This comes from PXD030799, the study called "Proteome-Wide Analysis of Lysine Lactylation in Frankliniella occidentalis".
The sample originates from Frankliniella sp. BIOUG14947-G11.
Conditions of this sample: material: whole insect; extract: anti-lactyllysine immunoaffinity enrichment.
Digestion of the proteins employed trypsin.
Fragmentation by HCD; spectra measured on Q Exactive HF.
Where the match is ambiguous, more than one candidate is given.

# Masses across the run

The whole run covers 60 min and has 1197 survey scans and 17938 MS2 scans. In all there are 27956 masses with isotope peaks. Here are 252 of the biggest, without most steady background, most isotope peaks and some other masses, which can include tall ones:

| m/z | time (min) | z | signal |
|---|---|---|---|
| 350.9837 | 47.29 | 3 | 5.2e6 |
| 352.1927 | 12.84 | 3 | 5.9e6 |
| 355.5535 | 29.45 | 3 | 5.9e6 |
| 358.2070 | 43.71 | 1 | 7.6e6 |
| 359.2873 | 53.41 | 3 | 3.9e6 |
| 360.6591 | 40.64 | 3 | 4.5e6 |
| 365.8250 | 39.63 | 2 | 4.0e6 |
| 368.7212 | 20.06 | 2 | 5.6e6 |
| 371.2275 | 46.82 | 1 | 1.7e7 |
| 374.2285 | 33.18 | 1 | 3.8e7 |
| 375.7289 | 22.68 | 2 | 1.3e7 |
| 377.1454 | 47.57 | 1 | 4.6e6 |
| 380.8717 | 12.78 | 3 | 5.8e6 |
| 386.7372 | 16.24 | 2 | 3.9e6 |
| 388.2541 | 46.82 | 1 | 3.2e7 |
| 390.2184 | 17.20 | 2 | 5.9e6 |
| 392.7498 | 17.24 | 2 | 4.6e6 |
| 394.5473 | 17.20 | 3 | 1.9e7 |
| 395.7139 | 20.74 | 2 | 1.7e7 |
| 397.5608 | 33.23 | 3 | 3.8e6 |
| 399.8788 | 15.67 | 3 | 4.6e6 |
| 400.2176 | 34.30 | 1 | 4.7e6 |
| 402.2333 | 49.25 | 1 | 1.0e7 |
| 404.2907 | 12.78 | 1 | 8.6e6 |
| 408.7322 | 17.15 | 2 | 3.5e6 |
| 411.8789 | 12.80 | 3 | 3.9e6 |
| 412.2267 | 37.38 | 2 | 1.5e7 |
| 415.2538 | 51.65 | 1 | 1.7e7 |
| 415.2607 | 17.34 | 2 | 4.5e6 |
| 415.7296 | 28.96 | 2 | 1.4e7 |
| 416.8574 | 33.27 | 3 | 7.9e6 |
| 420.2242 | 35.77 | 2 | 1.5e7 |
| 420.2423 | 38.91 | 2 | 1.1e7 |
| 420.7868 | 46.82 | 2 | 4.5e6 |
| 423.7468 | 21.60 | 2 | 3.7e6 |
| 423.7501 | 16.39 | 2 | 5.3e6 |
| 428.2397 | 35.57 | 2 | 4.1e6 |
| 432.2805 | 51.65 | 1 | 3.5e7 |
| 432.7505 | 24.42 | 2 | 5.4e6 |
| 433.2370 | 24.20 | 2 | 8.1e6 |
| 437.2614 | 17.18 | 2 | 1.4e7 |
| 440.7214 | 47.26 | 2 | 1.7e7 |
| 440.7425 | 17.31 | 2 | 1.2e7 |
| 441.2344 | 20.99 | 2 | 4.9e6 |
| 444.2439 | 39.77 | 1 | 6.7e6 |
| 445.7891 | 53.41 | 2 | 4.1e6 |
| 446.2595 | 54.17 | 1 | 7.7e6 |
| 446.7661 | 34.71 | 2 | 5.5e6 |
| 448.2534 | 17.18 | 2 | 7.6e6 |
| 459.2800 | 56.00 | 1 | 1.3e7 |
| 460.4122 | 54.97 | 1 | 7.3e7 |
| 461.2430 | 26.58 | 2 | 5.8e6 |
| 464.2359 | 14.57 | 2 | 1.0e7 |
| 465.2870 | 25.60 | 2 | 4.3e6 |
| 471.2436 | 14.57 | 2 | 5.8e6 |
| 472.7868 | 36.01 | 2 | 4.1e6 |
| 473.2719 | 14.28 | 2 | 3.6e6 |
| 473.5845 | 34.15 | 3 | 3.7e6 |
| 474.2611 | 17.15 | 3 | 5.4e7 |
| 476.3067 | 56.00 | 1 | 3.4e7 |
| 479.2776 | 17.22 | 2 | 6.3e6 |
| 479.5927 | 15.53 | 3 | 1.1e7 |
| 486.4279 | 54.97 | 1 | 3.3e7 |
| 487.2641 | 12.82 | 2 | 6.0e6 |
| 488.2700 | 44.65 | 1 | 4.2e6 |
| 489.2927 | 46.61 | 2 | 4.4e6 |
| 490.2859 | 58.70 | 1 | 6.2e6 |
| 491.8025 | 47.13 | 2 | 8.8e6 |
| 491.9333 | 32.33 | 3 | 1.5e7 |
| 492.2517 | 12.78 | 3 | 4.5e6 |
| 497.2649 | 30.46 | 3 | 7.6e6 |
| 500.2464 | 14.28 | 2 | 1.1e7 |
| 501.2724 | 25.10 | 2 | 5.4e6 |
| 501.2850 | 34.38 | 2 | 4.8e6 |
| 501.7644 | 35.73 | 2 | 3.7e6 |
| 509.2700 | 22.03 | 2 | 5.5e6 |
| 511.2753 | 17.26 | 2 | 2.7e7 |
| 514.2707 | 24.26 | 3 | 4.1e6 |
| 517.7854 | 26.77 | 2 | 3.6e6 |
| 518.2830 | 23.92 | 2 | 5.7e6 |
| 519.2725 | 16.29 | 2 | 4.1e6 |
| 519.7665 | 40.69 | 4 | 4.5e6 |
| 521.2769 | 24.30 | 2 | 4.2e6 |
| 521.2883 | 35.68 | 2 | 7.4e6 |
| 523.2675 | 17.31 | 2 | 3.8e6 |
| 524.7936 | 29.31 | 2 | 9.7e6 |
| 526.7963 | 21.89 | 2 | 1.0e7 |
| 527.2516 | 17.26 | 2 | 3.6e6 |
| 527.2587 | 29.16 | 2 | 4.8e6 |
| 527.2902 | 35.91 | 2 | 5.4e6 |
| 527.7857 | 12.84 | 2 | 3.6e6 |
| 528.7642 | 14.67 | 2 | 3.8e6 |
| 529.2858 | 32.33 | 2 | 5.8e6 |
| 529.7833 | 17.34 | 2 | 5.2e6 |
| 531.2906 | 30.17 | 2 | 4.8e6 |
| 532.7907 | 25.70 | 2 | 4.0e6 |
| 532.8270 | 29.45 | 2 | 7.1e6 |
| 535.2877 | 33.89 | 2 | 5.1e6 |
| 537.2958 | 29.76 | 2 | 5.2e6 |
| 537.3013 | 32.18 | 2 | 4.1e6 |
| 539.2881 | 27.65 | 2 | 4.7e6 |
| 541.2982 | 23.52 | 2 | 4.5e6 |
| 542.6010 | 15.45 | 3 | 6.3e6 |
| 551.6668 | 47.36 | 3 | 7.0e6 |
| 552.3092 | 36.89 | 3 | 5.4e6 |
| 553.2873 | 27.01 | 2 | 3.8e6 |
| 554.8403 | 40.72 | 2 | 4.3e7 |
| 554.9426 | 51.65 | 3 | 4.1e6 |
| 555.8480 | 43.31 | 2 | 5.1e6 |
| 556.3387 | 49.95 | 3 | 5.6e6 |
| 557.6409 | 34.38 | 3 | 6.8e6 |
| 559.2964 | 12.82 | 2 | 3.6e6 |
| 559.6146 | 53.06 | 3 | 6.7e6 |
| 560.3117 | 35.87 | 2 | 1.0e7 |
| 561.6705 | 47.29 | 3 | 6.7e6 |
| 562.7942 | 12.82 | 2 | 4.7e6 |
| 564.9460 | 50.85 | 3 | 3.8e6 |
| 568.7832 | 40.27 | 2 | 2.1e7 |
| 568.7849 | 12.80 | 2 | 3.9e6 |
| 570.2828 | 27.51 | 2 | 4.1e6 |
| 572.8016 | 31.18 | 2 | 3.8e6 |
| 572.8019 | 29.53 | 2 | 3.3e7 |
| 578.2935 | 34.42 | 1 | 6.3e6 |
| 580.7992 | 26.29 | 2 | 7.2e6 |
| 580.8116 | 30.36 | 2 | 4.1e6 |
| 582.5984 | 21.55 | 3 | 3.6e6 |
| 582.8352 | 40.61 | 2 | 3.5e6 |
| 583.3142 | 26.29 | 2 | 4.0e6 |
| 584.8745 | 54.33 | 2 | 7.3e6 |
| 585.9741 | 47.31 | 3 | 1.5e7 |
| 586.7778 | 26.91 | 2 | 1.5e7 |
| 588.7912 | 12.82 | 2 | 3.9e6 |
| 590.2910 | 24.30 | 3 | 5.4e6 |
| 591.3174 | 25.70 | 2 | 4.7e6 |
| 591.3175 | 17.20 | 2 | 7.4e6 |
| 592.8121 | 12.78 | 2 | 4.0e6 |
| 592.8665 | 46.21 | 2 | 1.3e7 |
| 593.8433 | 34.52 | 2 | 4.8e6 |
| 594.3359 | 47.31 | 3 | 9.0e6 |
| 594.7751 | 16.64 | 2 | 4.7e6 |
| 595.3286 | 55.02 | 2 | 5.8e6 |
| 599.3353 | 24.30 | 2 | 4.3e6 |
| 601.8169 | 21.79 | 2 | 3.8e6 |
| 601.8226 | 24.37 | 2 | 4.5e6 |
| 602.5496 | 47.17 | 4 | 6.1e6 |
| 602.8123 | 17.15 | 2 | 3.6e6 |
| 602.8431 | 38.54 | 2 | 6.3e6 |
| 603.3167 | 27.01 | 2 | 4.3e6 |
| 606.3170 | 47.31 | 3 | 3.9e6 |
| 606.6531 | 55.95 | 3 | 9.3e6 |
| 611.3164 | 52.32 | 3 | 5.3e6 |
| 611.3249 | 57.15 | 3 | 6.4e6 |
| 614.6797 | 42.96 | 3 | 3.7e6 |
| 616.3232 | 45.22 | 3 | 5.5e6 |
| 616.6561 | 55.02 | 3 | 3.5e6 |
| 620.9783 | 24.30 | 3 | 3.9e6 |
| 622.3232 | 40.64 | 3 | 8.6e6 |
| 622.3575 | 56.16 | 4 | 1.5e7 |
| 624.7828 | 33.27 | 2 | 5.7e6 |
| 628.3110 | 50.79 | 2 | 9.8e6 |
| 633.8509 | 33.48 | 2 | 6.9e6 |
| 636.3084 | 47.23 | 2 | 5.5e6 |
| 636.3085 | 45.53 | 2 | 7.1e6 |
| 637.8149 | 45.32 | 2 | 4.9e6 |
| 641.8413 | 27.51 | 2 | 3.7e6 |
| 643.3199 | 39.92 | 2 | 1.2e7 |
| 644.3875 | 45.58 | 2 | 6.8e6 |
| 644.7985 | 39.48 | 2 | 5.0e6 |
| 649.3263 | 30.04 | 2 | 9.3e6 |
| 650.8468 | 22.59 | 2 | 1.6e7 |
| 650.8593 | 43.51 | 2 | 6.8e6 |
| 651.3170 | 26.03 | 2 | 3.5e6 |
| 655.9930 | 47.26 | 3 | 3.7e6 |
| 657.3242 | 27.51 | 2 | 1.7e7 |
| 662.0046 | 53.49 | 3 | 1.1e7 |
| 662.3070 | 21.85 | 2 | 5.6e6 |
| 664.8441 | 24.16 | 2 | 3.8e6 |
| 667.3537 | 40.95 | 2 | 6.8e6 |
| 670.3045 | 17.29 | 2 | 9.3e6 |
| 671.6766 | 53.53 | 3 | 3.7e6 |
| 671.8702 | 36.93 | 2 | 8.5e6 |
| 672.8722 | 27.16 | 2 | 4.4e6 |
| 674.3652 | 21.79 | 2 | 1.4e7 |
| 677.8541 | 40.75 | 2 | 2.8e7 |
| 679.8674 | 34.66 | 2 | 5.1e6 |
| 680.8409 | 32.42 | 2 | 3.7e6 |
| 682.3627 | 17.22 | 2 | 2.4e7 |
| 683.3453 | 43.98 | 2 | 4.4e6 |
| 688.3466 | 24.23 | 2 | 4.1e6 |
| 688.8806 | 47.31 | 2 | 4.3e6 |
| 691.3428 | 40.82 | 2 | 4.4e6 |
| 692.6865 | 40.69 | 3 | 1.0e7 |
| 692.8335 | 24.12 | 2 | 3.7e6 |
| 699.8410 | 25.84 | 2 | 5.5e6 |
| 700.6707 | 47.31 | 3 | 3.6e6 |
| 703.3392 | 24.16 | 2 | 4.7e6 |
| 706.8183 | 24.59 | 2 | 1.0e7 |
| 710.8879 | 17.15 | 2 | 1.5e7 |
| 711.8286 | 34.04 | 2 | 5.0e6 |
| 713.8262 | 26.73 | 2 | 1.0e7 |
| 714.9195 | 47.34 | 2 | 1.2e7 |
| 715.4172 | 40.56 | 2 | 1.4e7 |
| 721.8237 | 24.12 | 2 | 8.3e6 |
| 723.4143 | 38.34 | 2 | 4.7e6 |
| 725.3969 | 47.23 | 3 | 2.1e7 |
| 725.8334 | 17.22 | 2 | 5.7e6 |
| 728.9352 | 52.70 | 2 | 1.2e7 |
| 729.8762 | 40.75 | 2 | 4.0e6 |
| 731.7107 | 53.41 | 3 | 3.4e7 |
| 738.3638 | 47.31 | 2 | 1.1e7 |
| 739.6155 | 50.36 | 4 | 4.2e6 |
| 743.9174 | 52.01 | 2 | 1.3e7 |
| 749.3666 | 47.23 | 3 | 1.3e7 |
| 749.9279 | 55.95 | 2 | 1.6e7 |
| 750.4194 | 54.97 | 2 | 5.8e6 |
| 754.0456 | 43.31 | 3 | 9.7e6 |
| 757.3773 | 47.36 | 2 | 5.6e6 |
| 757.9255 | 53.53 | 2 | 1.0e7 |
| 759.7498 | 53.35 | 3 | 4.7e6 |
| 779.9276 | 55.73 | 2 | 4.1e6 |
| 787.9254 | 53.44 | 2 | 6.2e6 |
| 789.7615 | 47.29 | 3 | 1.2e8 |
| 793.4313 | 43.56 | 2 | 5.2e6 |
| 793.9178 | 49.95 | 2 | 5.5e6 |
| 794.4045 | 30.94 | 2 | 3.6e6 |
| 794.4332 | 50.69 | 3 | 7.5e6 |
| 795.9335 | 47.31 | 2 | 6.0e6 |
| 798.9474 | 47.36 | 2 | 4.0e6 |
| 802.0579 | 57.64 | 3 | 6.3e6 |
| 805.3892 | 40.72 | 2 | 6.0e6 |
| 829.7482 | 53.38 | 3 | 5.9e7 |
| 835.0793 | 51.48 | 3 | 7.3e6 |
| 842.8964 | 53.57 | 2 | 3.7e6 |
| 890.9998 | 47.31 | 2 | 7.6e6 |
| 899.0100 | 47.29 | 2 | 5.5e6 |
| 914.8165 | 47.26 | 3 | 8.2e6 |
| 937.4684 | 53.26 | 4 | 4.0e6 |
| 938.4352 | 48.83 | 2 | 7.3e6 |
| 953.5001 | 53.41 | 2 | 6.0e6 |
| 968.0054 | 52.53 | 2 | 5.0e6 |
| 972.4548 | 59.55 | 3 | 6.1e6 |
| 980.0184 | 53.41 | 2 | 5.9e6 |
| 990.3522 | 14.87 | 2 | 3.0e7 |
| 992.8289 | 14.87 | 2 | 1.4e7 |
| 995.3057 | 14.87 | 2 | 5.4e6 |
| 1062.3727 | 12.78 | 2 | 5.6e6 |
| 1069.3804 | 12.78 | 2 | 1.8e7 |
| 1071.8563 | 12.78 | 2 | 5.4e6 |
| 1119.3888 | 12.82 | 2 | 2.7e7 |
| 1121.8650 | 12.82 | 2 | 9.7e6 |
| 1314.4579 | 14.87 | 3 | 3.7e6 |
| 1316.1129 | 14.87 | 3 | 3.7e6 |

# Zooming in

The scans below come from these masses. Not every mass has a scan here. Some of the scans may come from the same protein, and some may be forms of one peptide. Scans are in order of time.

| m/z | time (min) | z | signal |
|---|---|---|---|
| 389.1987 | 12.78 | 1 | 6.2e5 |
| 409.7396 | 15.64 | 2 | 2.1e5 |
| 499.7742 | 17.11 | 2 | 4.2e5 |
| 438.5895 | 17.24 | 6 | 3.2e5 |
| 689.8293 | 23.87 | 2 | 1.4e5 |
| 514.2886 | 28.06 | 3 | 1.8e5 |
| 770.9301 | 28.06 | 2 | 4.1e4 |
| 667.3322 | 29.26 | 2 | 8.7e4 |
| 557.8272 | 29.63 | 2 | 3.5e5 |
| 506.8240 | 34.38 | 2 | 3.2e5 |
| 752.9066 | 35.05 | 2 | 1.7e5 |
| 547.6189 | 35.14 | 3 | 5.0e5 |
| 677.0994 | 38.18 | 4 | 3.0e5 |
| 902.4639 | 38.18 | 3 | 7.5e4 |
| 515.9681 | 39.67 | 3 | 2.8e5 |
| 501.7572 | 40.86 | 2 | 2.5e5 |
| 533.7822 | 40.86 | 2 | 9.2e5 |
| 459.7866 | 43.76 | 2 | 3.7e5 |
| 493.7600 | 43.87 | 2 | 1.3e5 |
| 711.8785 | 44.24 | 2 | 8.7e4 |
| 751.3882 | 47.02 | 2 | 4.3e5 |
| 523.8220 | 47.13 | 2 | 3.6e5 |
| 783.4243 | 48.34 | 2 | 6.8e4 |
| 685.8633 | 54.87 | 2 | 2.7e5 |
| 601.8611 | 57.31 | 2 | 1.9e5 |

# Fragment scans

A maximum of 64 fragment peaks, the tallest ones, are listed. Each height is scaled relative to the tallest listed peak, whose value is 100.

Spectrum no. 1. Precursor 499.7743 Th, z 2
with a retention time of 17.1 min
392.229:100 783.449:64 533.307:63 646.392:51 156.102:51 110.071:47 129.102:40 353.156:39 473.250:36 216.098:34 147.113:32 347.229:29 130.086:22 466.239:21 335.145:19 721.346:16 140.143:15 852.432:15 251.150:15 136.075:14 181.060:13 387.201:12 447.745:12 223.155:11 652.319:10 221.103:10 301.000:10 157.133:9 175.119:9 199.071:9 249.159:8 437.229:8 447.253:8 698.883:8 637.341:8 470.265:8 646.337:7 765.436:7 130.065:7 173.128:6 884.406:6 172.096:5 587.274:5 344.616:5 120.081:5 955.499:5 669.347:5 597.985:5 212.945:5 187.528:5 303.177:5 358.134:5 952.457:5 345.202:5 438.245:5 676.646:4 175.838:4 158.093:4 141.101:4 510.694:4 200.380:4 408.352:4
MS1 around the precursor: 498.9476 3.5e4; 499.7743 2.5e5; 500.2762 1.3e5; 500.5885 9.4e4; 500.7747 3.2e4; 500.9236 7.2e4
Annotated peaks: 147.113 -> y1 | 347.229 -> y2 | 533.307 -> y3 | 646.392 -> y4 | 783.449 -> y5 | 392.229 -> y5 2+ | 216.098 -> b2 | 353.156 -> b3 | 466.239 -> b4 | 652.319 -> b5 | 852.432 -> b6 | 129.102 -> y1-H2O | 130.086 -> y1-NH3 | 447.745 -> y6-NH3 2+ | 199.071 -> b2-NH3 | 335.145 -> b3-H2O | 438.245 -> a4 | 223.155 -> HL-CO internal | 251.150 -> HL internal | 387.201 -> WK(lac) internal | 437.229 -> HLW internal | 637.341 -> HLWK(lac) internal | 110.071 -> immonium H
Best candidate: SQHLWK(lac)K (prob. 0.90)
From: 3-ketoacyl-CoA thiolase, mitochondrial (LOC113207220, A0A6J1SEL8, Frankliniella occidentalis)

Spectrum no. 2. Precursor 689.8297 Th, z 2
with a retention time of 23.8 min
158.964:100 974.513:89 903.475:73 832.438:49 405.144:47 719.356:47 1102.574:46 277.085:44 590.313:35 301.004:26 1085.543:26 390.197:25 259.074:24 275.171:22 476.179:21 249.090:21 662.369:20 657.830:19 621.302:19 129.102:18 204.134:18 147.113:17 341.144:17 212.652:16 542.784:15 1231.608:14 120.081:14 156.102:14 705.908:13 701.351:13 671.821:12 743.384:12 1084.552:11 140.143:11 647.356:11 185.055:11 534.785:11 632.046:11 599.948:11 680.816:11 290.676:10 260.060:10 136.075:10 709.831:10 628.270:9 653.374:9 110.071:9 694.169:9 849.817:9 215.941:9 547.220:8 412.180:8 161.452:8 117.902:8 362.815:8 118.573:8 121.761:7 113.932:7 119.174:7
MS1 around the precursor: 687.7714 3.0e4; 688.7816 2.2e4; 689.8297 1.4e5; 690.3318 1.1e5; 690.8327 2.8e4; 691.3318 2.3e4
Annotated peaks: 147.113 -> y1 | 204.134 -> y2 | 275.171 -> y3 | 390.197 -> y4 | 590.313 -> y5 | 719.356 -> y6 | 832.438 -> y7 | 903.475 -> y8 | 974.513 -> y9 | 1102.574 -> y10 | 1231.608 -> y11 | 277.085 -> b2 | 405.144 -> b3 | 476.179 -> b4 | 547.220 -> b5 | 129.102 -> y1-H2O | 701.351 -> y6-H2O | 1084.552 -> y10-H2O | 1085.543 -> y10-NH3 | 542.784 -> y10-H2O 2+ | 259.074 -> b2-H2O | 341.144 -> b3-CH4SO | 412.180 -> b4-CH4SO | 249.090 -> a2 | 657.830 -> precursor-CH4SO 2+ | 680.816 -> precursor-H2O 2+
Best candidate: M(ox)EQAALEK(lac)DAGK (prob. 0.90)
From: Endocuticle structural glycoprotein SgAbd-1-like (LOC113202003, A0A9C6XST1, Frankliniella occidentalis)

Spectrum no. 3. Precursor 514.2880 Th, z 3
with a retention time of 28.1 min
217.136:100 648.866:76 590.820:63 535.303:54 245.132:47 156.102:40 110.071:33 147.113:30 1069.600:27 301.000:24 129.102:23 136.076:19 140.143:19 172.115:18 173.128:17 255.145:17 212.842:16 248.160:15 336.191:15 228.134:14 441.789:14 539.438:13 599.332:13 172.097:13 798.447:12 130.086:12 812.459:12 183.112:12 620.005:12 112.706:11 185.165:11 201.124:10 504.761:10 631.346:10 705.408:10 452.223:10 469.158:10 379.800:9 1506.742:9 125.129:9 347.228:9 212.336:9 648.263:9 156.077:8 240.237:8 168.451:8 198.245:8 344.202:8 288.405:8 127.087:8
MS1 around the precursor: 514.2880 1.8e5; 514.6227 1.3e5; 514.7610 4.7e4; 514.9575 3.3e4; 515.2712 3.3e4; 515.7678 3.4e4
Annotated peaks: 147.113 -> y1 | 248.160 -> y2 | 812.459 -> y8 | 1069.600 -> y10 | 535.303 -> y10 2+ | 599.332 -> y11 2+ | 648.866 -> y12 2+ | 705.408 -> y13 2+ | 245.132 -> b2 | 344.202 -> b3 | 129.102 -> y1-H2O | 130.086 -> y1-NH3 | 217.136 -> a2 | 228.134 -> VQ internal | 110.071 -> immonium H
Best candidate: MLVQGK(lac)SHGAVLTK (prob. 0.85)
From: Endocuticle structural glycoprotein SgAbd-1-like (LOC113202003, A0A9C6XST1, Frankliniella occidentalis)

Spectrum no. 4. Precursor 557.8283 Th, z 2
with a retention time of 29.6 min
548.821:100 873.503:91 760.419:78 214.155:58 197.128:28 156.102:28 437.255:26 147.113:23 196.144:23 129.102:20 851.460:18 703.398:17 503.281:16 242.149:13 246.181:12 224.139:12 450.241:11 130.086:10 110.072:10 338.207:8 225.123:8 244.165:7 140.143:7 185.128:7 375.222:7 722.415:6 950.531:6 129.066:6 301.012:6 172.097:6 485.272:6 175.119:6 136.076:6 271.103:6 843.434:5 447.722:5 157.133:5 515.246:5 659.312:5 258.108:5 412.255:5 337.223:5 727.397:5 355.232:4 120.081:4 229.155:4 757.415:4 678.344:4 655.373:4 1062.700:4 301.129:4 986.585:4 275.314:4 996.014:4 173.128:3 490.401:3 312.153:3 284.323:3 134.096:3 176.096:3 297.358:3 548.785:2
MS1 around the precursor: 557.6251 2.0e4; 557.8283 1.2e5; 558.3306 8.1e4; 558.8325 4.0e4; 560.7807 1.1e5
Annotated peaks: 147.113 -> y1 | 246.181 -> y2 | 375.222 -> y3 | 503.281 -> y4 | 703.398 -> y5 | 760.419 -> y6 | 873.503 -> y7 | 437.255 -> y7 2+ | 986.585 -> y8 | 242.149 -> b2 | 355.232 -> b3 | 412.255 -> b4 | 129.102 -> y1-H2O | 130.086 -> y1-NH3 | 229.155 -> y2-NH3 | 485.272 -> y4-H2O | 224.139 -> b2-H2O | 225.123 -> b2-NH3 | 337.223 -> b3-H2O | 338.207 -> b3-NH3 | 722.415 -> b6-H2O | 851.460 -> b7-H2O | 950.531 -> b8-H2O | 214.155 -> a2 | 548.821 -> precursor-H2O 2+ | 258.108 -> QE internal | 515.246 -> GK(lac)QE internal
Best candidate: QILGK(lac)QEVK (prob. 0.90)
From: Large ribosomal subunit protein uL6 (LOC113208369, A0A6J1SP72, Frankliniella occidentalis)

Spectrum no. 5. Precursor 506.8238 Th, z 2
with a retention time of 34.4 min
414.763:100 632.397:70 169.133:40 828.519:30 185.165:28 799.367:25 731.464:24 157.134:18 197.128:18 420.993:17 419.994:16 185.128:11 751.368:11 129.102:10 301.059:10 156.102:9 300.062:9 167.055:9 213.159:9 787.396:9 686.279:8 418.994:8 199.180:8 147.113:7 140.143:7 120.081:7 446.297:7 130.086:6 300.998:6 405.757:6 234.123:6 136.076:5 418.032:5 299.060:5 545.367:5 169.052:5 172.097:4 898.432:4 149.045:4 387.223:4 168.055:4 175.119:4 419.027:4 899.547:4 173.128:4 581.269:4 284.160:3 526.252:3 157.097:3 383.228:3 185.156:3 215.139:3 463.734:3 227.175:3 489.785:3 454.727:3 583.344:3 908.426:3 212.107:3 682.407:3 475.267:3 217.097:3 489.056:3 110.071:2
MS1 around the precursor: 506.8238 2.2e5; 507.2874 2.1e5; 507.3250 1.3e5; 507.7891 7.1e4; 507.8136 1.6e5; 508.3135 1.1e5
Annotated peaks: 147.113 -> y1 | 446.297 -> y3 | 545.367 -> y4 | 632.397 -> y5 | 731.464 -> y6 | 828.519 -> y7 | 414.763 -> y7 2+ | 899.547 -> y8 | 185.128 -> b2 | 129.102 -> y1-H2O | 130.086 -> y1-NH3 | 405.757 -> y7-H2O 2+ | 157.134 -> a2 | 169.133 -> PV-CO internal | 197.128 -> PV internal | 284.160 -> PVS internal | 383.228 -> PVSV internal | 387.223 -> SVK(lac) internal | 583.344 -> PVSVK(lac) internal
Best candidate: LAPVSVK(lac)VK (prob. 0.90)
From: 3-ketoacyl-CoA thiolase, mitochondrial (LOC113207220, A0A6J1SEL8, Frankliniella occidentalis)

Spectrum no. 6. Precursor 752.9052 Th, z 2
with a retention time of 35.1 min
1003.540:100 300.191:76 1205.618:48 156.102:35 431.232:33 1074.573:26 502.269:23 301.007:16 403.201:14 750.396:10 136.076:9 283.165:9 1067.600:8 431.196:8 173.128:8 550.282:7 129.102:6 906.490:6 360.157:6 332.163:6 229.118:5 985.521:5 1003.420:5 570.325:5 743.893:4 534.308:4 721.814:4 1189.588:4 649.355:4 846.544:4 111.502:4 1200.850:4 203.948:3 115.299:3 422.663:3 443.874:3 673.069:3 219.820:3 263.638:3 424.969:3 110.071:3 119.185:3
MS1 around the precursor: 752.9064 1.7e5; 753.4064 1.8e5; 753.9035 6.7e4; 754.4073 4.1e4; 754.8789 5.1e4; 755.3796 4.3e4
Annotated peaks: 550.282 -> y5 | 649.355 -> y6 | 750.396 -> y7 | 906.490 -> y9 | 1003.540 -> y10 | 1074.573 -> y11 | 1205.618 -> y12 | 300.191 -> b2 | 431.232 -> b3 | 502.269 -> b4 | 129.102 -> y1-H2O | 985.521 -> y10-H2O | 283.165 -> b2-NH3 | 743.893 -> precursor-H2O 2+ | 332.163 -> K(lac)M internal | 403.201 -> K(lac)MA internal
Best candidate: VK(lac)MAPGVTVTNSTK (prob. 0.90)
From: Large ribosomal subunit protein uL6 (LOC113208369, A0A6J1SP72, Frankliniella occidentalis)

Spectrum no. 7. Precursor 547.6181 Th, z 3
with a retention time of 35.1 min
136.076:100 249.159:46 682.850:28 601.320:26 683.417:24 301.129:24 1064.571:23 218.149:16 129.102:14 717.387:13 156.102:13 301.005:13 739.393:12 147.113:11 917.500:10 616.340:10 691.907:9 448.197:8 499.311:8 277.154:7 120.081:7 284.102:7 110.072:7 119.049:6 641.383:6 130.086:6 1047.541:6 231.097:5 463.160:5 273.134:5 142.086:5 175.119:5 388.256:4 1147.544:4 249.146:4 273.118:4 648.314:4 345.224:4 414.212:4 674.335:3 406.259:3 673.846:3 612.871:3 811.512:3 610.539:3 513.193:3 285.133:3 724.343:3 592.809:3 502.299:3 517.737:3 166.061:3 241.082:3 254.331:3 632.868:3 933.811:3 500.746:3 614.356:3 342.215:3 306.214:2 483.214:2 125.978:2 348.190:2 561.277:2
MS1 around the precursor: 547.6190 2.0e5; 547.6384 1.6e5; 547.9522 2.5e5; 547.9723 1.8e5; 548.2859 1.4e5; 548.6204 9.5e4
Annotated peaks: 147.113 -> y1 | 218.149 -> y2 | 388.256 -> y4 | 502.299 -> y5 | 616.340 -> y6 | 717.387 -> y7 | 917.500 -> y8 | 1064.571 -> y9 | 601.320 -> y10 2+ | 682.850 -> y11 2+ | 739.393 -> y12 2+ | 277.154 -> b2 | 724.343 -> b5 | 129.102 -> y1-H2O | 130.086 -> y1-NH3 | 1047.541 -> y9-NH3 | 592.809 -> y10-NH3 2+ | 673.846 -> y11-H2O 2+ | 674.335 -> y11-NH3 2+ | 561.277 -> b8-H2O 2+ | 249.159 -> a2 | 273.134 -> YH-CO internal | 285.133 -> HF internal | 301.129 -> YH internal | 348.190 -> FK(lac) internal | 414.212 -> LYH internal | 448.197 -> YHF internal | 648.314 -> YHFK(lac) internal | 110.072 -> immonium H | 120.081 -> immonium F | 136.076 -> immonium Y
Best candidate: YLYHFK(lac)TNNGIAK (prob. 0.90)
From: Endocuticle structural glycoprotein SgAbd-1-like (LOC113202003, A0A9C6XST1, Frankliniella occidentalis)

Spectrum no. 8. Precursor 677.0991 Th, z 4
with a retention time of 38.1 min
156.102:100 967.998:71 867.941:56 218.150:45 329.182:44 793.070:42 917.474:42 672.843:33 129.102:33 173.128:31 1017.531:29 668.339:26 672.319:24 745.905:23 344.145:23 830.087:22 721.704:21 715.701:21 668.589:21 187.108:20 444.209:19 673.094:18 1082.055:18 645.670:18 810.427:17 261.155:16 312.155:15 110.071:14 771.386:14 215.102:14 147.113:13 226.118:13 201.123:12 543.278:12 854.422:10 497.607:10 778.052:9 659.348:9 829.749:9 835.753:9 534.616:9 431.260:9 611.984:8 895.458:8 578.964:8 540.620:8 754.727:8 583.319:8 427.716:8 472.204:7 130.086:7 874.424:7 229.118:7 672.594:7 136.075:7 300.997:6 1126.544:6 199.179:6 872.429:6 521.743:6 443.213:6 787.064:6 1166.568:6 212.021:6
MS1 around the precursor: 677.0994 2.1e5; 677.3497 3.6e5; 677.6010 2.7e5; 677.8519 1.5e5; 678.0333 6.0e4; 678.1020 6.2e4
Annotated peaks: 147.113 -> y1 | 261.155 -> y2 | 431.260 -> y4 | 745.905 -> y13 2+ | 497.607 -> y13 3+ | 810.427 -> y14 2+ | 540.620 -> y14 3+ | 867.941 -> y15 2+ | 578.964 -> y15 3+ | 917.474 -> y16 2+ | 611.984 -> y16 3+ | 967.998 -> y17 2+ | 645.670 -> y17 3+ | 1017.531 -> y18 2+ | 1082.055 -> y19 2+ | 721.704 -> y19 3+ | 754.727 -> y20 3+ | 793.070 -> y21 3+ | 835.753 -> y22 3+ | 329.182 -> b2 | 444.209 -> b3 | 543.278 -> b4 | 672.319 -> b5 | 771.386 -> b6 | 872.429 -> b7 | 1166.568 -> b20 2+ | 778.052 -> b20 3+ | 129.102 -> y1-H2O | 130.086 -> y1-NH3 | 312.155 -> b2-NH3 | 854.422 -> b7-H2O | 427.716 -> b7-H2O 2+ | 173.128 -> a1 | 672.594 -> precursor-H2O 4+ | 672.843 -> precursor-NH3 4+ | 187.108 -> DV-CO internal | 201.123 -> VT internal | 215.102 -> DV internal | 226.118 -> PQ internal | 229.118 -> VE internal | 344.145 -> DVE internal | 443.213 -> DVEV internal | 472.204 -> QDVE internal | 110.071 -> immonium H | 673.094 -> precursor-NH3 4+ M+1
Best candidate: K(lac)QDVEVTVDEHPRPQTTLEGLNK (prob. 0.90)
From: 3-ketoacyl-CoA thiolase, mitochondrial (LOC113207220, A0A6J1SEL8, Frankliniella occidentalis)

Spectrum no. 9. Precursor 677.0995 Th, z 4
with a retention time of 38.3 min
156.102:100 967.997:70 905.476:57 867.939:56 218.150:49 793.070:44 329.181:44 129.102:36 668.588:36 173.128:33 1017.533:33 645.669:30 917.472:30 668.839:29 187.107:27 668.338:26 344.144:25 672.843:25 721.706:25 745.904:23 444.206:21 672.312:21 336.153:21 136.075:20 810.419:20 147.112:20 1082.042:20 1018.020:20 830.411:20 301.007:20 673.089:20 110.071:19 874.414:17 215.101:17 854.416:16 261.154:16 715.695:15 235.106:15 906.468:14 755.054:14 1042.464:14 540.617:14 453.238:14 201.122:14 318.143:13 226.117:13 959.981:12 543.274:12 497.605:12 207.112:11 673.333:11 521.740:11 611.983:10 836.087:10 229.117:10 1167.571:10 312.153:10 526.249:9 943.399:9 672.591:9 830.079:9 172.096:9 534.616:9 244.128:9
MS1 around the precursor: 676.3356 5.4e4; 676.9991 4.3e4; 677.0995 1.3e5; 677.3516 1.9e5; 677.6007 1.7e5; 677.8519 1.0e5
Same precursor as scan 8 and at about the same time. Recurring here: scan 8's y16 2+, y16 3+, y17 2+, y17 3+, y18 2+, y19 2+, y19 3+ and y21 3+.
Annotated peaks: 147.112 -> y1 | 261.154 -> y2 | 745.904 -> y13 2+ | 497.605 -> y13 3+ | 810.419 -> y14 2+ | 540.617 -> y14 3+ | 867.939 -> y15 2+ | 917.472 -> y16 2+ | 611.983 -> y16 3+ | 967.997 -> y17 2+ | 645.669 -> y17 3+ | 1017.533 -> y18 2+ | 1082.042 -> y19 2+ | 721.706 -> y19 3+ | 793.070 -> y21 3+ | 329.181 -> b2 | 444.206 -> b3 | 543.274 -> b4 | 672.312 -> b5 | 129.102 -> y1-H2O | 244.128 -> y2-NH3 | 312.153 -> b2-NH3 | 526.249 -> b4-NH3 | 854.416 -> b7-H2O | 173.128 -> a1 | 672.591 -> precursor-H2O 4+ | 672.843 -> precursor-NH3 4+ | 187.107 -> DV-CO internal | 201.122 -> VT internal | 215.101 -> DV internal | 226.117 -> PQ internal | 229.117 -> VE internal | 344.144 -> DVE internal | 110.071 -> immonium H | 673.089 -> precursor-NH3 4+ M+1
Best candidate: K(lac)QDVEVTVDEHPRPQTTLEGLNK (prob. 0.90)
From: 3-ketoacyl-CoA thiolase, mitochondrial (LOC113207220, A0A6J1SEL8, Frankliniella occidentalis)

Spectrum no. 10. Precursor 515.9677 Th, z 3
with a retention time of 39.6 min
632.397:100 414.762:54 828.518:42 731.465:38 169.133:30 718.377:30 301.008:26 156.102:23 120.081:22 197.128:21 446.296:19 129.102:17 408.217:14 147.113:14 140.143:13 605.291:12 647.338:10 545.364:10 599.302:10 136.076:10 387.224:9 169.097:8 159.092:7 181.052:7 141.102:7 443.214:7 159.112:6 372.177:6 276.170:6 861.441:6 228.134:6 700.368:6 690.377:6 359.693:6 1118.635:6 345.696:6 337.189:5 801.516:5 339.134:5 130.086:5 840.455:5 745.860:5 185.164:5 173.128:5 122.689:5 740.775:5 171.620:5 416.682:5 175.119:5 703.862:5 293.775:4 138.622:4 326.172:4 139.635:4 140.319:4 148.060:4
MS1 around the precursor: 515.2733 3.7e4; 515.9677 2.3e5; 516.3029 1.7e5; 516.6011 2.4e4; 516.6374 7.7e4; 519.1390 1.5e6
Compared with scan 5, this peptide measures about 533.25 Da heavier. Recurring here: scan 5's y1, y3, y4, y5, y6, y7 and y7 2+. Shifted by that mass: that scan's b2 to 718.377 (b6 here).
Annotated peaks: 147.113 -> y1 | 446.296 -> y3 | 545.364 -> y4 | 632.397 -> y5 | 731.465 -> y6 | 828.518 -> y7 | 414.762 -> y7 2+ | 276.170 -> b2 | 647.338 -> b5 | 718.377 -> b6 | 359.693 -> b6 2+ | 408.217 -> b7 2+ | 129.102 -> y1-H2O | 130.086 -> y1-NH3 | 700.368 -> b6-H2O | 690.377 -> a6 | 141.102 -> AP-CO internal | 169.097 -> AP internal | 169.133 -> PV-CO internal | 197.128 -> PV internal | 372.177 -> EEL internal | 387.224 -> SVK(lac) internal | 443.214 -> EELA internal | 120.081 -> immonium F
Best candidate: FKEELAPVSVK(lac)VK (prob. 0.90)
From: 3-ketoacyl-CoA thiolase, mitochondrial (LOC113207220, A0A6J1SEL8, Frankliniella occidentalis)

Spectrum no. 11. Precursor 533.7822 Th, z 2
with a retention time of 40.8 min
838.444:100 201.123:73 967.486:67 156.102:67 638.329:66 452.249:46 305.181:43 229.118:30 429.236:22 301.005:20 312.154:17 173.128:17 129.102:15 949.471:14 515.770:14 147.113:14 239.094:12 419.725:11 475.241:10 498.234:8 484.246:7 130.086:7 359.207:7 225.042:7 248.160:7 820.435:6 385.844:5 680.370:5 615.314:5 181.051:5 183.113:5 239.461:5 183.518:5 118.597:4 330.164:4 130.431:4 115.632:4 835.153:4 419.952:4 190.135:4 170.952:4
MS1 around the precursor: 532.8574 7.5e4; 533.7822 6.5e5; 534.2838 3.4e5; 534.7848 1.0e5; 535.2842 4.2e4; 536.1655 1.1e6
Annotated peaks: 147.113 -> y1 | 248.160 -> y2 | 305.181 -> y3 | 452.249 -> y4 | 638.329 -> y5 | 838.444 -> y6 | 419.725 -> y6 2+ | 967.486 -> y7 | 484.246 -> y7 2+ | 229.118 -> b2 | 429.236 -> b3 | 615.314 -> b4 | 129.102 -> y1-H2O | 130.086 -> y1-NH3 | 820.435 -> y6-H2O | 949.471 -> y7-H2O | 475.241 -> y7-H2O 2+ | 201.123 -> a2 | 312.154 -> EK(lac)-H2O internal | 330.164 -> EK(lac) internal
Best candidate: VEK(lac)WFGTK (prob. 0.90)
From: Large ribosomal subunit protein uL6 (LOC113208369, A0A6J1SP72, Frankliniella occidentalis)

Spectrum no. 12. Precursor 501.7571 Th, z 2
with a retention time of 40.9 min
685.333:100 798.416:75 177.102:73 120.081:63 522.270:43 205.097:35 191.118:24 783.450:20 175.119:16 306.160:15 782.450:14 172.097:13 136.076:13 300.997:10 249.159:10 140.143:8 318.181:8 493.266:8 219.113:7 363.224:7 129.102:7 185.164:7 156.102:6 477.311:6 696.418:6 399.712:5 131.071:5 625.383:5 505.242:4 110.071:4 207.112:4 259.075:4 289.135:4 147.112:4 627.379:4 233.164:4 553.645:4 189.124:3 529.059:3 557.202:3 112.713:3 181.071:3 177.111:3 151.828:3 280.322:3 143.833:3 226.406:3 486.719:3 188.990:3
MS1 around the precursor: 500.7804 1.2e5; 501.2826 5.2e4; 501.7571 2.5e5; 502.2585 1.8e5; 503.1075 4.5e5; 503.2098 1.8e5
Annotated peaks: 175.119 -> y1 | 522.270 -> y3 | 685.333 -> y4 | 798.416 -> y5 | 399.712 -> y5 2+ | 205.097 -> b2 | 318.181 -> b3 | 505.242 -> y3-NH3 | 177.102 -> a2 | 120.081 -> immonium F | 136.076 -> immonium Y
Best candidate: GFLYK(lac)M(ox)R (prob. 0.90)
From: Large ribosomal subunit protein uL6 (LOC113208369, A0A6J1SP72, Frankliniella occidentalis)

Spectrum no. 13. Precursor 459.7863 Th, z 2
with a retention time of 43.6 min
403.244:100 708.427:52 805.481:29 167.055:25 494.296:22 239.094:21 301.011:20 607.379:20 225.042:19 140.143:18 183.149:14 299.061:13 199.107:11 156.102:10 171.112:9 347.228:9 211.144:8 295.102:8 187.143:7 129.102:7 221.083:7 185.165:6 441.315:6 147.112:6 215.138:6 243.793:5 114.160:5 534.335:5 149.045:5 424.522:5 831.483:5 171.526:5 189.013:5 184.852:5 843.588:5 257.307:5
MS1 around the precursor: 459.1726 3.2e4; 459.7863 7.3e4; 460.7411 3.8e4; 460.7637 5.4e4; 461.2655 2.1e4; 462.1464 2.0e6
Annotated peaks: 147.112 -> y1 | 347.228 -> y2 | 494.296 -> y3 | 607.379 -> y4 | 708.427 -> y5 | 805.481 -> y6 | 403.244 -> y6 2+ | 211.144 -> b2 | 129.102 -> y1-H2O | 183.149 -> a2 | 171.112 -> PT-CO internal | 187.143 -> TI-CO internal | 199.107 -> PT internal | 215.138 -> TI internal
Best candidate: LPTIFK(lac)K (prob. 0.90)
From: 3-ketoacyl-CoA thiolase, mitochondrial (LOC113207220, A0A6J1SEL8, Frankliniella occidentalis)

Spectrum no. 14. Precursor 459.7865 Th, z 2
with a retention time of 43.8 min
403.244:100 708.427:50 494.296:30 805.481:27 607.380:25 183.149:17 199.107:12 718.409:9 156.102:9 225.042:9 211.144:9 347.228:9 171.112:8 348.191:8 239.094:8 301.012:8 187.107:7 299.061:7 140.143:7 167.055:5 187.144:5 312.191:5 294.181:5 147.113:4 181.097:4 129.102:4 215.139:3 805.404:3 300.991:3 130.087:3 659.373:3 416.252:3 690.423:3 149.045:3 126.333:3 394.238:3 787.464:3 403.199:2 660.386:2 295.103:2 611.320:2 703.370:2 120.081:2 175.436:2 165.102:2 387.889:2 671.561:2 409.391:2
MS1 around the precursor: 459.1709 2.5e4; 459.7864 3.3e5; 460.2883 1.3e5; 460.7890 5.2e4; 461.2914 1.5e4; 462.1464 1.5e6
Same precursor as scan 13 and at about the same time. Recurring here: scan 13's b2, y1, y2, y3, y4, y5, y6 and y6 2+.
Annotated peaks: 147.113 -> y1 | 347.228 -> y2 | 494.296 -> y3 | 607.380 -> y4 | 708.427 -> y5 | 805.481 -> y6 | 403.244 -> y6 2+ | 211.144 -> b2 | 312.191 -> b3 | 129.102 -> y1-H2O | 130.087 -> y1-NH3 | 690.423 -> y5-H2O | 787.464 -> y6-H2O | 394.238 -> y6-H2O 2+ | 294.181 -> b3-H2O | 183.149 -> a2 | 171.112 -> PT-CO internal | 181.097 -> PT-H2O internal | 187.144 -> TI-CO internal | 199.107 -> PT internal | 215.139 -> TI internal | 348.191 -> FK(lac) internal | 659.373 -> PTIFK(lac) internal | 120.081 -> immonium F
Best candidate: LPTIFK(lac)K (prob. 0.75)
From: 3-ketoacyl-CoA thiolase, mitochondrial (LOC113207220, A0A6J1SEL8, Frankliniella occidentalis), if the peptide is right

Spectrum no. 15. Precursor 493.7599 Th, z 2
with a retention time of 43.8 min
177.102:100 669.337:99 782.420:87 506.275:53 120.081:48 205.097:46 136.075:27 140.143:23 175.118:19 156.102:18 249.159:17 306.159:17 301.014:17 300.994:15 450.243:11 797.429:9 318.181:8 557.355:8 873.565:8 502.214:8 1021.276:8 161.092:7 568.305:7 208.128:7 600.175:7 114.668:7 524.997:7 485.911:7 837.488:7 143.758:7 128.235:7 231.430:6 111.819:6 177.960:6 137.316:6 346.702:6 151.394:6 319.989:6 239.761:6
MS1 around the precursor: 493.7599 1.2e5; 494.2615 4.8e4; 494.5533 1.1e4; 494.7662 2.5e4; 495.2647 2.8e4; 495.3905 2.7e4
Relative to scan 12, this peptide measures about 15.99 Da lighter. Shared peaks include scan 12's b2, b3 and y1. Moved by the same mass: that scan's y3 to 506.275, y4 to 669.337, y5 to 782.420.
Annotated peaks: 175.118 -> y1 | 306.159 -> y2 | 506.275 -> y3 | 669.337 -> y4 | 782.420 -> y5 | 205.097 -> b2 | 318.181 -> b3 | 177.102 -> a2 | 120.081 -> immonium F | 136.075 -> immonium Y
Best candidate: GFLYK(lac)MR (prob. 0.90)
From: Large ribosomal subunit protein uL6 (LOC113208369, A0A6J1SP72, Frankliniella occidentalis)

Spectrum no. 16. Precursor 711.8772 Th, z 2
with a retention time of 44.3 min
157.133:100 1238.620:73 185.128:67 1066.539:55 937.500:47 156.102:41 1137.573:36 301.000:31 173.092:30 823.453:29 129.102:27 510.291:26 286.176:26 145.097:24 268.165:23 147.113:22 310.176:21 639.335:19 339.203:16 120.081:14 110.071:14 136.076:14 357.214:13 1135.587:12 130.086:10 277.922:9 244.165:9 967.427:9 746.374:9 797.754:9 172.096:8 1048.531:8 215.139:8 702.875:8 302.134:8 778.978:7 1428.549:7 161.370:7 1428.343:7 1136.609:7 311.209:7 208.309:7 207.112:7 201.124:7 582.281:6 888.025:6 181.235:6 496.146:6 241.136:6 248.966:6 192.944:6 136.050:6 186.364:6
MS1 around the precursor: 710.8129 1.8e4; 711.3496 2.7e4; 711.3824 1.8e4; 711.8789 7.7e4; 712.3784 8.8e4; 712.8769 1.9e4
Annotated peaks: 147.113 -> y1 | 310.176 -> y2 | 510.291 -> y3 | 639.335 -> y4 | 823.453 -> y6 | 937.500 -> y7 | 1066.539 -> y8 | 1137.573 -> y9 | 1238.620 -> y10 | 185.128 -> b2 | 286.176 -> b3 | 357.214 -> b4 | 129.102 -> y1-H2O | 130.086 -> y1-NH3 | 1048.531 -> y8-H2O | 268.165 -> b3-H2O | 339.203 -> b4-H2O | 582.281 -> b6-H2O | 157.133 -> a2 | 702.875 -> precursor-H2O 2+ | 145.097 -> TA-CO internal | 173.092 -> TA internal | 215.139 -> IT internal | 302.134 -> TAE internal | 136.076 -> immonium Y
Best candidate: AITAENLAEK(lac)YK (prob. 0.90)
From: 3-ketoacyl-CoA thiolase, mitochondrial (LOC113207220, A0A6J1SEL8, Frankliniella occidentalis)

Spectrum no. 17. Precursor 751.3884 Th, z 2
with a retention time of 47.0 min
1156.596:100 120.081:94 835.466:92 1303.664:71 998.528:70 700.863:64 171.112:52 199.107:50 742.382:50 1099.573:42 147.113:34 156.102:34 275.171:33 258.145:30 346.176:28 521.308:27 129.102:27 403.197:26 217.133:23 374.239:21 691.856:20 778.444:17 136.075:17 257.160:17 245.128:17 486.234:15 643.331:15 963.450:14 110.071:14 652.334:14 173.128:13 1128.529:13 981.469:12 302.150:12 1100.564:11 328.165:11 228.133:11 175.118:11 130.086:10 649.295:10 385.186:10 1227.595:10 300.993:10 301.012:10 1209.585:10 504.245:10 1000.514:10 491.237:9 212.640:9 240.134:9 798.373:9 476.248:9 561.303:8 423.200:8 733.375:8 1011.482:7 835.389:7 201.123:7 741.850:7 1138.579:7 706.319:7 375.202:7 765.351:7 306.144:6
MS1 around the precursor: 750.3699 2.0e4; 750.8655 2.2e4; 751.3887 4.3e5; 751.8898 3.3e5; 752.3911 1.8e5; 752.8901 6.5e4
Annotated peaks: 147.113 -> y1 | 275.171 -> y2 | 374.239 -> y3 | 521.308 -> y4 | 778.444 -> y6 | 835.466 -> y7 | 998.528 -> y8 | 1099.573 -> y9 | 1156.596 -> y10 | 1303.664 -> y11 | 652.334 -> y11 2+ | 700.863 -> y12 2+ | 199.107 -> b2 | 346.176 -> b3 | 403.197 -> b4 | 504.245 -> b5 | 981.469 -> b9 | 491.237 -> b9 2+ | 1128.529 -> b10 | 1227.595 -> b11 | 129.102 -> y1-H2O | 130.086 -> y1-NH3 | 257.160 -> y2-H2O | 258.145 -> y2-NH3 | 1138.579 -> y10-H2O | 643.331 -> y11-H2O 2+ | 691.856 -> y12-H2O 2+ | 328.165 -> b3-H2O | 385.186 -> b4-H2O | 486.234 -> b5-H2O | 649.295 -> b6-H2O | 706.319 -> b7-H2O | 963.450 -> b9-H2O | 1209.585 -> b11-H2O | 171.112 -> a2 | 375.202 -> a4 | 476.248 -> a5 | 742.382 -> precursor-H2O 2+ | 217.133 -> PF-CO internal | 228.133 -> VQ internal | 245.128 -> PF internal | 302.150 -> PFG internal | 306.144 -> FGT internal | 120.081 -> immonium F | 136.075 -> immonium Y
Best candidate: TPFGTYGGK(lac)FVQK (prob. 0.55)
From: 3-ketoacyl-CoA thiolase, mitochondrial (LOC113207220, A0A6J1SEL8, Frankliniella occidentalis), if the peptide is right

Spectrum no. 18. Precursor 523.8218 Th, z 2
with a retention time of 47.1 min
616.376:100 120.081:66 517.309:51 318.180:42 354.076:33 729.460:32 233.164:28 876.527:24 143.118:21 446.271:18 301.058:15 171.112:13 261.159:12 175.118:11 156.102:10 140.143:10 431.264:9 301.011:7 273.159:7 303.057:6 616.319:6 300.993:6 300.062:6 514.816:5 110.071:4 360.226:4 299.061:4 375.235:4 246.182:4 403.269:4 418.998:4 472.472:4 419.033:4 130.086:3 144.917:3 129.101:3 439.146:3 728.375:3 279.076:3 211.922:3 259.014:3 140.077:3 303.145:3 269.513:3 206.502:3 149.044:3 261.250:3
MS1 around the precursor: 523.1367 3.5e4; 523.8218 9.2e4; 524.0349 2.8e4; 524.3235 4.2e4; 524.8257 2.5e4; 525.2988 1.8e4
Annotated peaks: 175.118 -> y1 | 375.235 -> y2 | 446.271 -> y3 | 517.309 -> y4 | 616.376 -> y5 | 729.460 -> y6 | 876.527 -> y7 | 171.112 -> b2 | 318.180 -> b3 | 431.264 -> b4 | 143.118 -> a2 | 403.269 -> a4 | 514.816 -> precursor-H2O 2+ | 233.164 -> IF-CO internal | 261.159 -> IF internal | 360.226 -> FIV internal | 120.081 -> immonium F
Best candidate: GIFIVAAK(lac)R (prob. 0.90)
From: 3-ketoacyl-CoA thiolase, mitochondrial (LOC113207220, A0A6J1SEL8, Frankliniella occidentalis)

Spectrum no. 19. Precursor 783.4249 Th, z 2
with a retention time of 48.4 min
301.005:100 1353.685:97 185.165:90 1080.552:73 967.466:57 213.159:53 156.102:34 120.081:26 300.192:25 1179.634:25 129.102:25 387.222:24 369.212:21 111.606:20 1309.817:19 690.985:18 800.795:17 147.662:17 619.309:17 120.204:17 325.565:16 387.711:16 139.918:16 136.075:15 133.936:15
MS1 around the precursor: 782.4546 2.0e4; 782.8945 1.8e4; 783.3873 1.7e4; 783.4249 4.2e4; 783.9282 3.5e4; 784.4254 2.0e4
Annotated peaks: 967.466 -> y7 | 1080.552 -> y8 | 1353.685 -> y11 | 213.159 -> b2 | 300.192 -> b3 | 387.222 -> b4 | 129.102 -> y1-H2O | 369.212 -> b4-H2O | 185.165 -> a2 | 136.075 -> immonium Y
Best candidate: IVSSVLNDDK(lac)LYK (prob. 0.40)
From: Aspartate aminotransferase (LOC113203372, A0A6J1RYE9, Frankliniella occidentalis), if the peptide is right

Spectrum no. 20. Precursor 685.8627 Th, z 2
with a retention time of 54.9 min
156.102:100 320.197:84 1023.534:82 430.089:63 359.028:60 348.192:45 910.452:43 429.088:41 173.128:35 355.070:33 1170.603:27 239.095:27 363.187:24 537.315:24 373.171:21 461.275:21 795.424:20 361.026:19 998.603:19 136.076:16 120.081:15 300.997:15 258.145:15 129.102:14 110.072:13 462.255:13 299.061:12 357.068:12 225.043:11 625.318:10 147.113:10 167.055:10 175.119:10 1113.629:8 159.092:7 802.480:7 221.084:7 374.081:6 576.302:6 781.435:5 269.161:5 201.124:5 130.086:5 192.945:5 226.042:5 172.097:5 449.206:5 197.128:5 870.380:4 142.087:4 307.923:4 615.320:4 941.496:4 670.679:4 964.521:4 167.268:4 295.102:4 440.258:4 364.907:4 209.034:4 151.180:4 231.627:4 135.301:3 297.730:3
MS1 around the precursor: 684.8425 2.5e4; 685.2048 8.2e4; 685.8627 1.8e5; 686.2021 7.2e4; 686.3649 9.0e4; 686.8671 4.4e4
Annotated peaks: 147.113 -> y1 | 363.187 -> y3 | 462.255 -> y4 | 625.318 -> y5 | 795.424 -> y7 | 910.452 -> y8 | 1023.534 -> y9 | 1170.603 -> y10 | 348.192 -> b2 | 461.275 -> b3 | 576.302 -> b4 | 129.102 -> y1-H2O | 130.086 -> y1-NH3 | 258.145 -> y2-H2O | 615.320 -> b5-H2O | 173.128 -> a1 | 320.197 -> a2 | 449.206 -> DGLY internal | 120.081 -> immonium F | 136.076 -> immonium Y
Best candidate: K(lac)FLDGLYVSEK (prob. 0.90)
From: Large ribosomal subunit protein uL6 (LOC113208369, A0A6J1SP72, Frankliniella occidentalis)

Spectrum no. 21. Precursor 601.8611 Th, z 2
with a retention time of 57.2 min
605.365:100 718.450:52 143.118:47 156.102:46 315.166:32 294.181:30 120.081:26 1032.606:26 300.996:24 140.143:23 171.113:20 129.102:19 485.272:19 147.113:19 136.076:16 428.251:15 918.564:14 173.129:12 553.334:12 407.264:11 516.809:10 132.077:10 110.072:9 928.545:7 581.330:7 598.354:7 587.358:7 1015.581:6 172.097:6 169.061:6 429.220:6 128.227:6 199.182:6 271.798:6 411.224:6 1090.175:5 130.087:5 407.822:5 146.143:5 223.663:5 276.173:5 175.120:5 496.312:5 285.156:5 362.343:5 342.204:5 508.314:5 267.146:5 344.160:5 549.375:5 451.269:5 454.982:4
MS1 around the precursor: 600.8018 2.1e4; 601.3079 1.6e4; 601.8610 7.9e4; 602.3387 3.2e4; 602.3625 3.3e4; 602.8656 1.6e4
Annotated peaks: 147.113 -> y1 | 294.181 -> y2 | 407.264 -> y3 | 508.314 -> y4 | 605.365 -> y5 | 718.450 -> y6 | 918.564 -> y7 | 1032.606 -> y8 | 516.809 -> y8 2+ | 171.113 -> b2 | 285.156 -> b3 | 485.272 -> b4 | 598.354 -> b5 | 129.102 -> y1-H2O | 130.087 -> y1-NH3 | 276.173 -> y2-H2O | 587.358 -> y5-H2O | 451.269 -> y7-NH3 2+ | 1015.581 -> y8-NH3 | 267.146 -> b3-H2O | 581.330 -> b5-NH3 | 143.118 -> a2 | 315.166 -> NK(lac) internal | 428.251 -> LNK(lac) internal | 120.081 -> immonium F
Best candidate: GLNK(lac)LPTIFK (prob. 0.90)
From: 3-ketoacyl-CoA thiolase, mitochondrial (LOC113207220, A0A6J1SEL8, Frankliniella occidentalis)

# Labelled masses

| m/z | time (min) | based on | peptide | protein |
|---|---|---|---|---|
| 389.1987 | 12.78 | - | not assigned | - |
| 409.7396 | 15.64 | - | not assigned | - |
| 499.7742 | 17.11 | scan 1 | SQHLWK(lac)K | 3-ketoacyl-CoA thiolase, mitochondrial (A0A6J1SEL8) |
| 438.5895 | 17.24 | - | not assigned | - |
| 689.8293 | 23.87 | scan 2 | M(ox)EQAALEK(lac)DAGK | Endocuticle structural glycoprotein SgAbd-1-like (A0A9C6XST1) |
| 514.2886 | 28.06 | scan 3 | MLVQGK(lac)SHGAVLTK | Endocuticle structural glycoprotein SgAbd-1-like (A0A9C6XST1) |
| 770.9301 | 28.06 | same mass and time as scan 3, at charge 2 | MLVQGK(lac)SHGAVLTK | Endocuticle structural glycoprotein SgAbd-1-like (A0A9C6XST1) |
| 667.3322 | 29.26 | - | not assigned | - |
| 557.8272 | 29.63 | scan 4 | QILGK(lac)QEVK | Large ribosomal subunit protein uL6 (A0A6J1SP72) |
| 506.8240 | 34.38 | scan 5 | LAPVSVK(lac)VK | 3-ketoacyl-CoA thiolase, mitochondrial (A0A6J1SEL8) |
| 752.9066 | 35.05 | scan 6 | VK(lac)MAPGVTVTNSTK | Large ribosomal subunit protein uL6 (A0A6J1SP72) |
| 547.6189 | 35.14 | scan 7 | YLYHFK(lac)TNNGIAK | Endocuticle structural glycoprotein SgAbd-1-like (A0A9C6XST1) |
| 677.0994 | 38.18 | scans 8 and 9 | K(lac)QDVEVTVDEHPRPQTTLEGLNK | 3-ketoacyl-CoA thiolase, mitochondrial (A0A6J1SEL8) |
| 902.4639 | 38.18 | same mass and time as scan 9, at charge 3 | K(lac)QDVEVTVDEHPRPQTTLEGLNK | 3-ketoacyl-CoA thiolase, mitochondrial (A0A6J1SEL8) |
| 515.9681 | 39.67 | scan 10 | FKEELAPVSVK(lac)VK | 3-ketoacyl-CoA thiolase, mitochondrial (A0A6J1SEL8) |
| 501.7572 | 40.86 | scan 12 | GFLYK(lac)M(ox)R | Large ribosomal subunit protein uL6 (A0A6J1SP72) |
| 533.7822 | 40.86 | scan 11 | VEK(lac)WFGTK | Large ribosomal subunit protein uL6 (A0A6J1SP72) |
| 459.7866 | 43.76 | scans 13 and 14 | LPTIFK(lac)K | 3-ketoacyl-CoA thiolase, mitochondrial (A0A6J1SEL8) |
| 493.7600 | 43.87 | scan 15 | GFLYK(lac)MR | Large ribosomal subunit protein uL6 (A0A6J1SP72) |
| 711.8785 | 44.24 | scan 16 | AITAENLAEK(lac)YK | 3-ketoacyl-CoA thiolase, mitochondrial (A0A6J1SEL8) |
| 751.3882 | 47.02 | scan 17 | TPFGTYGGK(lac)FVQK (uncertain) | 3-ketoacyl-CoA thiolase, mitochondrial (A0A6J1SEL8), if the peptide is right |
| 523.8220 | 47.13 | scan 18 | GIFIVAAK(lac)R | 3-ketoacyl-CoA thiolase, mitochondrial (A0A6J1SEL8) |
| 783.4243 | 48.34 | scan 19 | IVSSVLNDDK(lac)LYK (only a guess) | Aspartate aminotransferase (A0A6J1RYE9), if the peptide is right |
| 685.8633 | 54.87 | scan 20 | K(lac)FLDGLYVSEK | Large ribosomal subunit protein uL6 (A0A6J1SP72) |
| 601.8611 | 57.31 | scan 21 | GLNK(lac)LPTIFK | 3-ketoacyl-CoA thiolase, mitochondrial (A0A6J1SEL8) |

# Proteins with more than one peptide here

- Scans 1, 5, 8, 9, 10, 13, 16, 18 and 21: 8 peptides of 3-ketoacyl-CoA thiolase, mitochondrial (LOC113207220, A0A6J1SEL8, Frankliniella occidentalis). These scans cover residues 7-15, 164-175, 188-194 and 201-243 of its 398 residues. Scans 14 and 17 may belong here too.
- Scans 2, 3 and 7: 3 peptides of Endocuticle structural glycoprotein SgAbd-1-like (LOC113202003, A0A9C6XST1, Frankliniella occidentalis). These scans cover residues 48-61 and 80-104 of its 200 residues.
- Scans 4, 6, 11, 12, 15 and 20: 5 peptides of Large ribosomal subunit protein uL6 (LOC113208369, A0A6J1SP72, Frankliniella occidentalis). These scans cover residues 3-11, 55-62, 85-91, 124-137 and 172-182 of its 189 residues.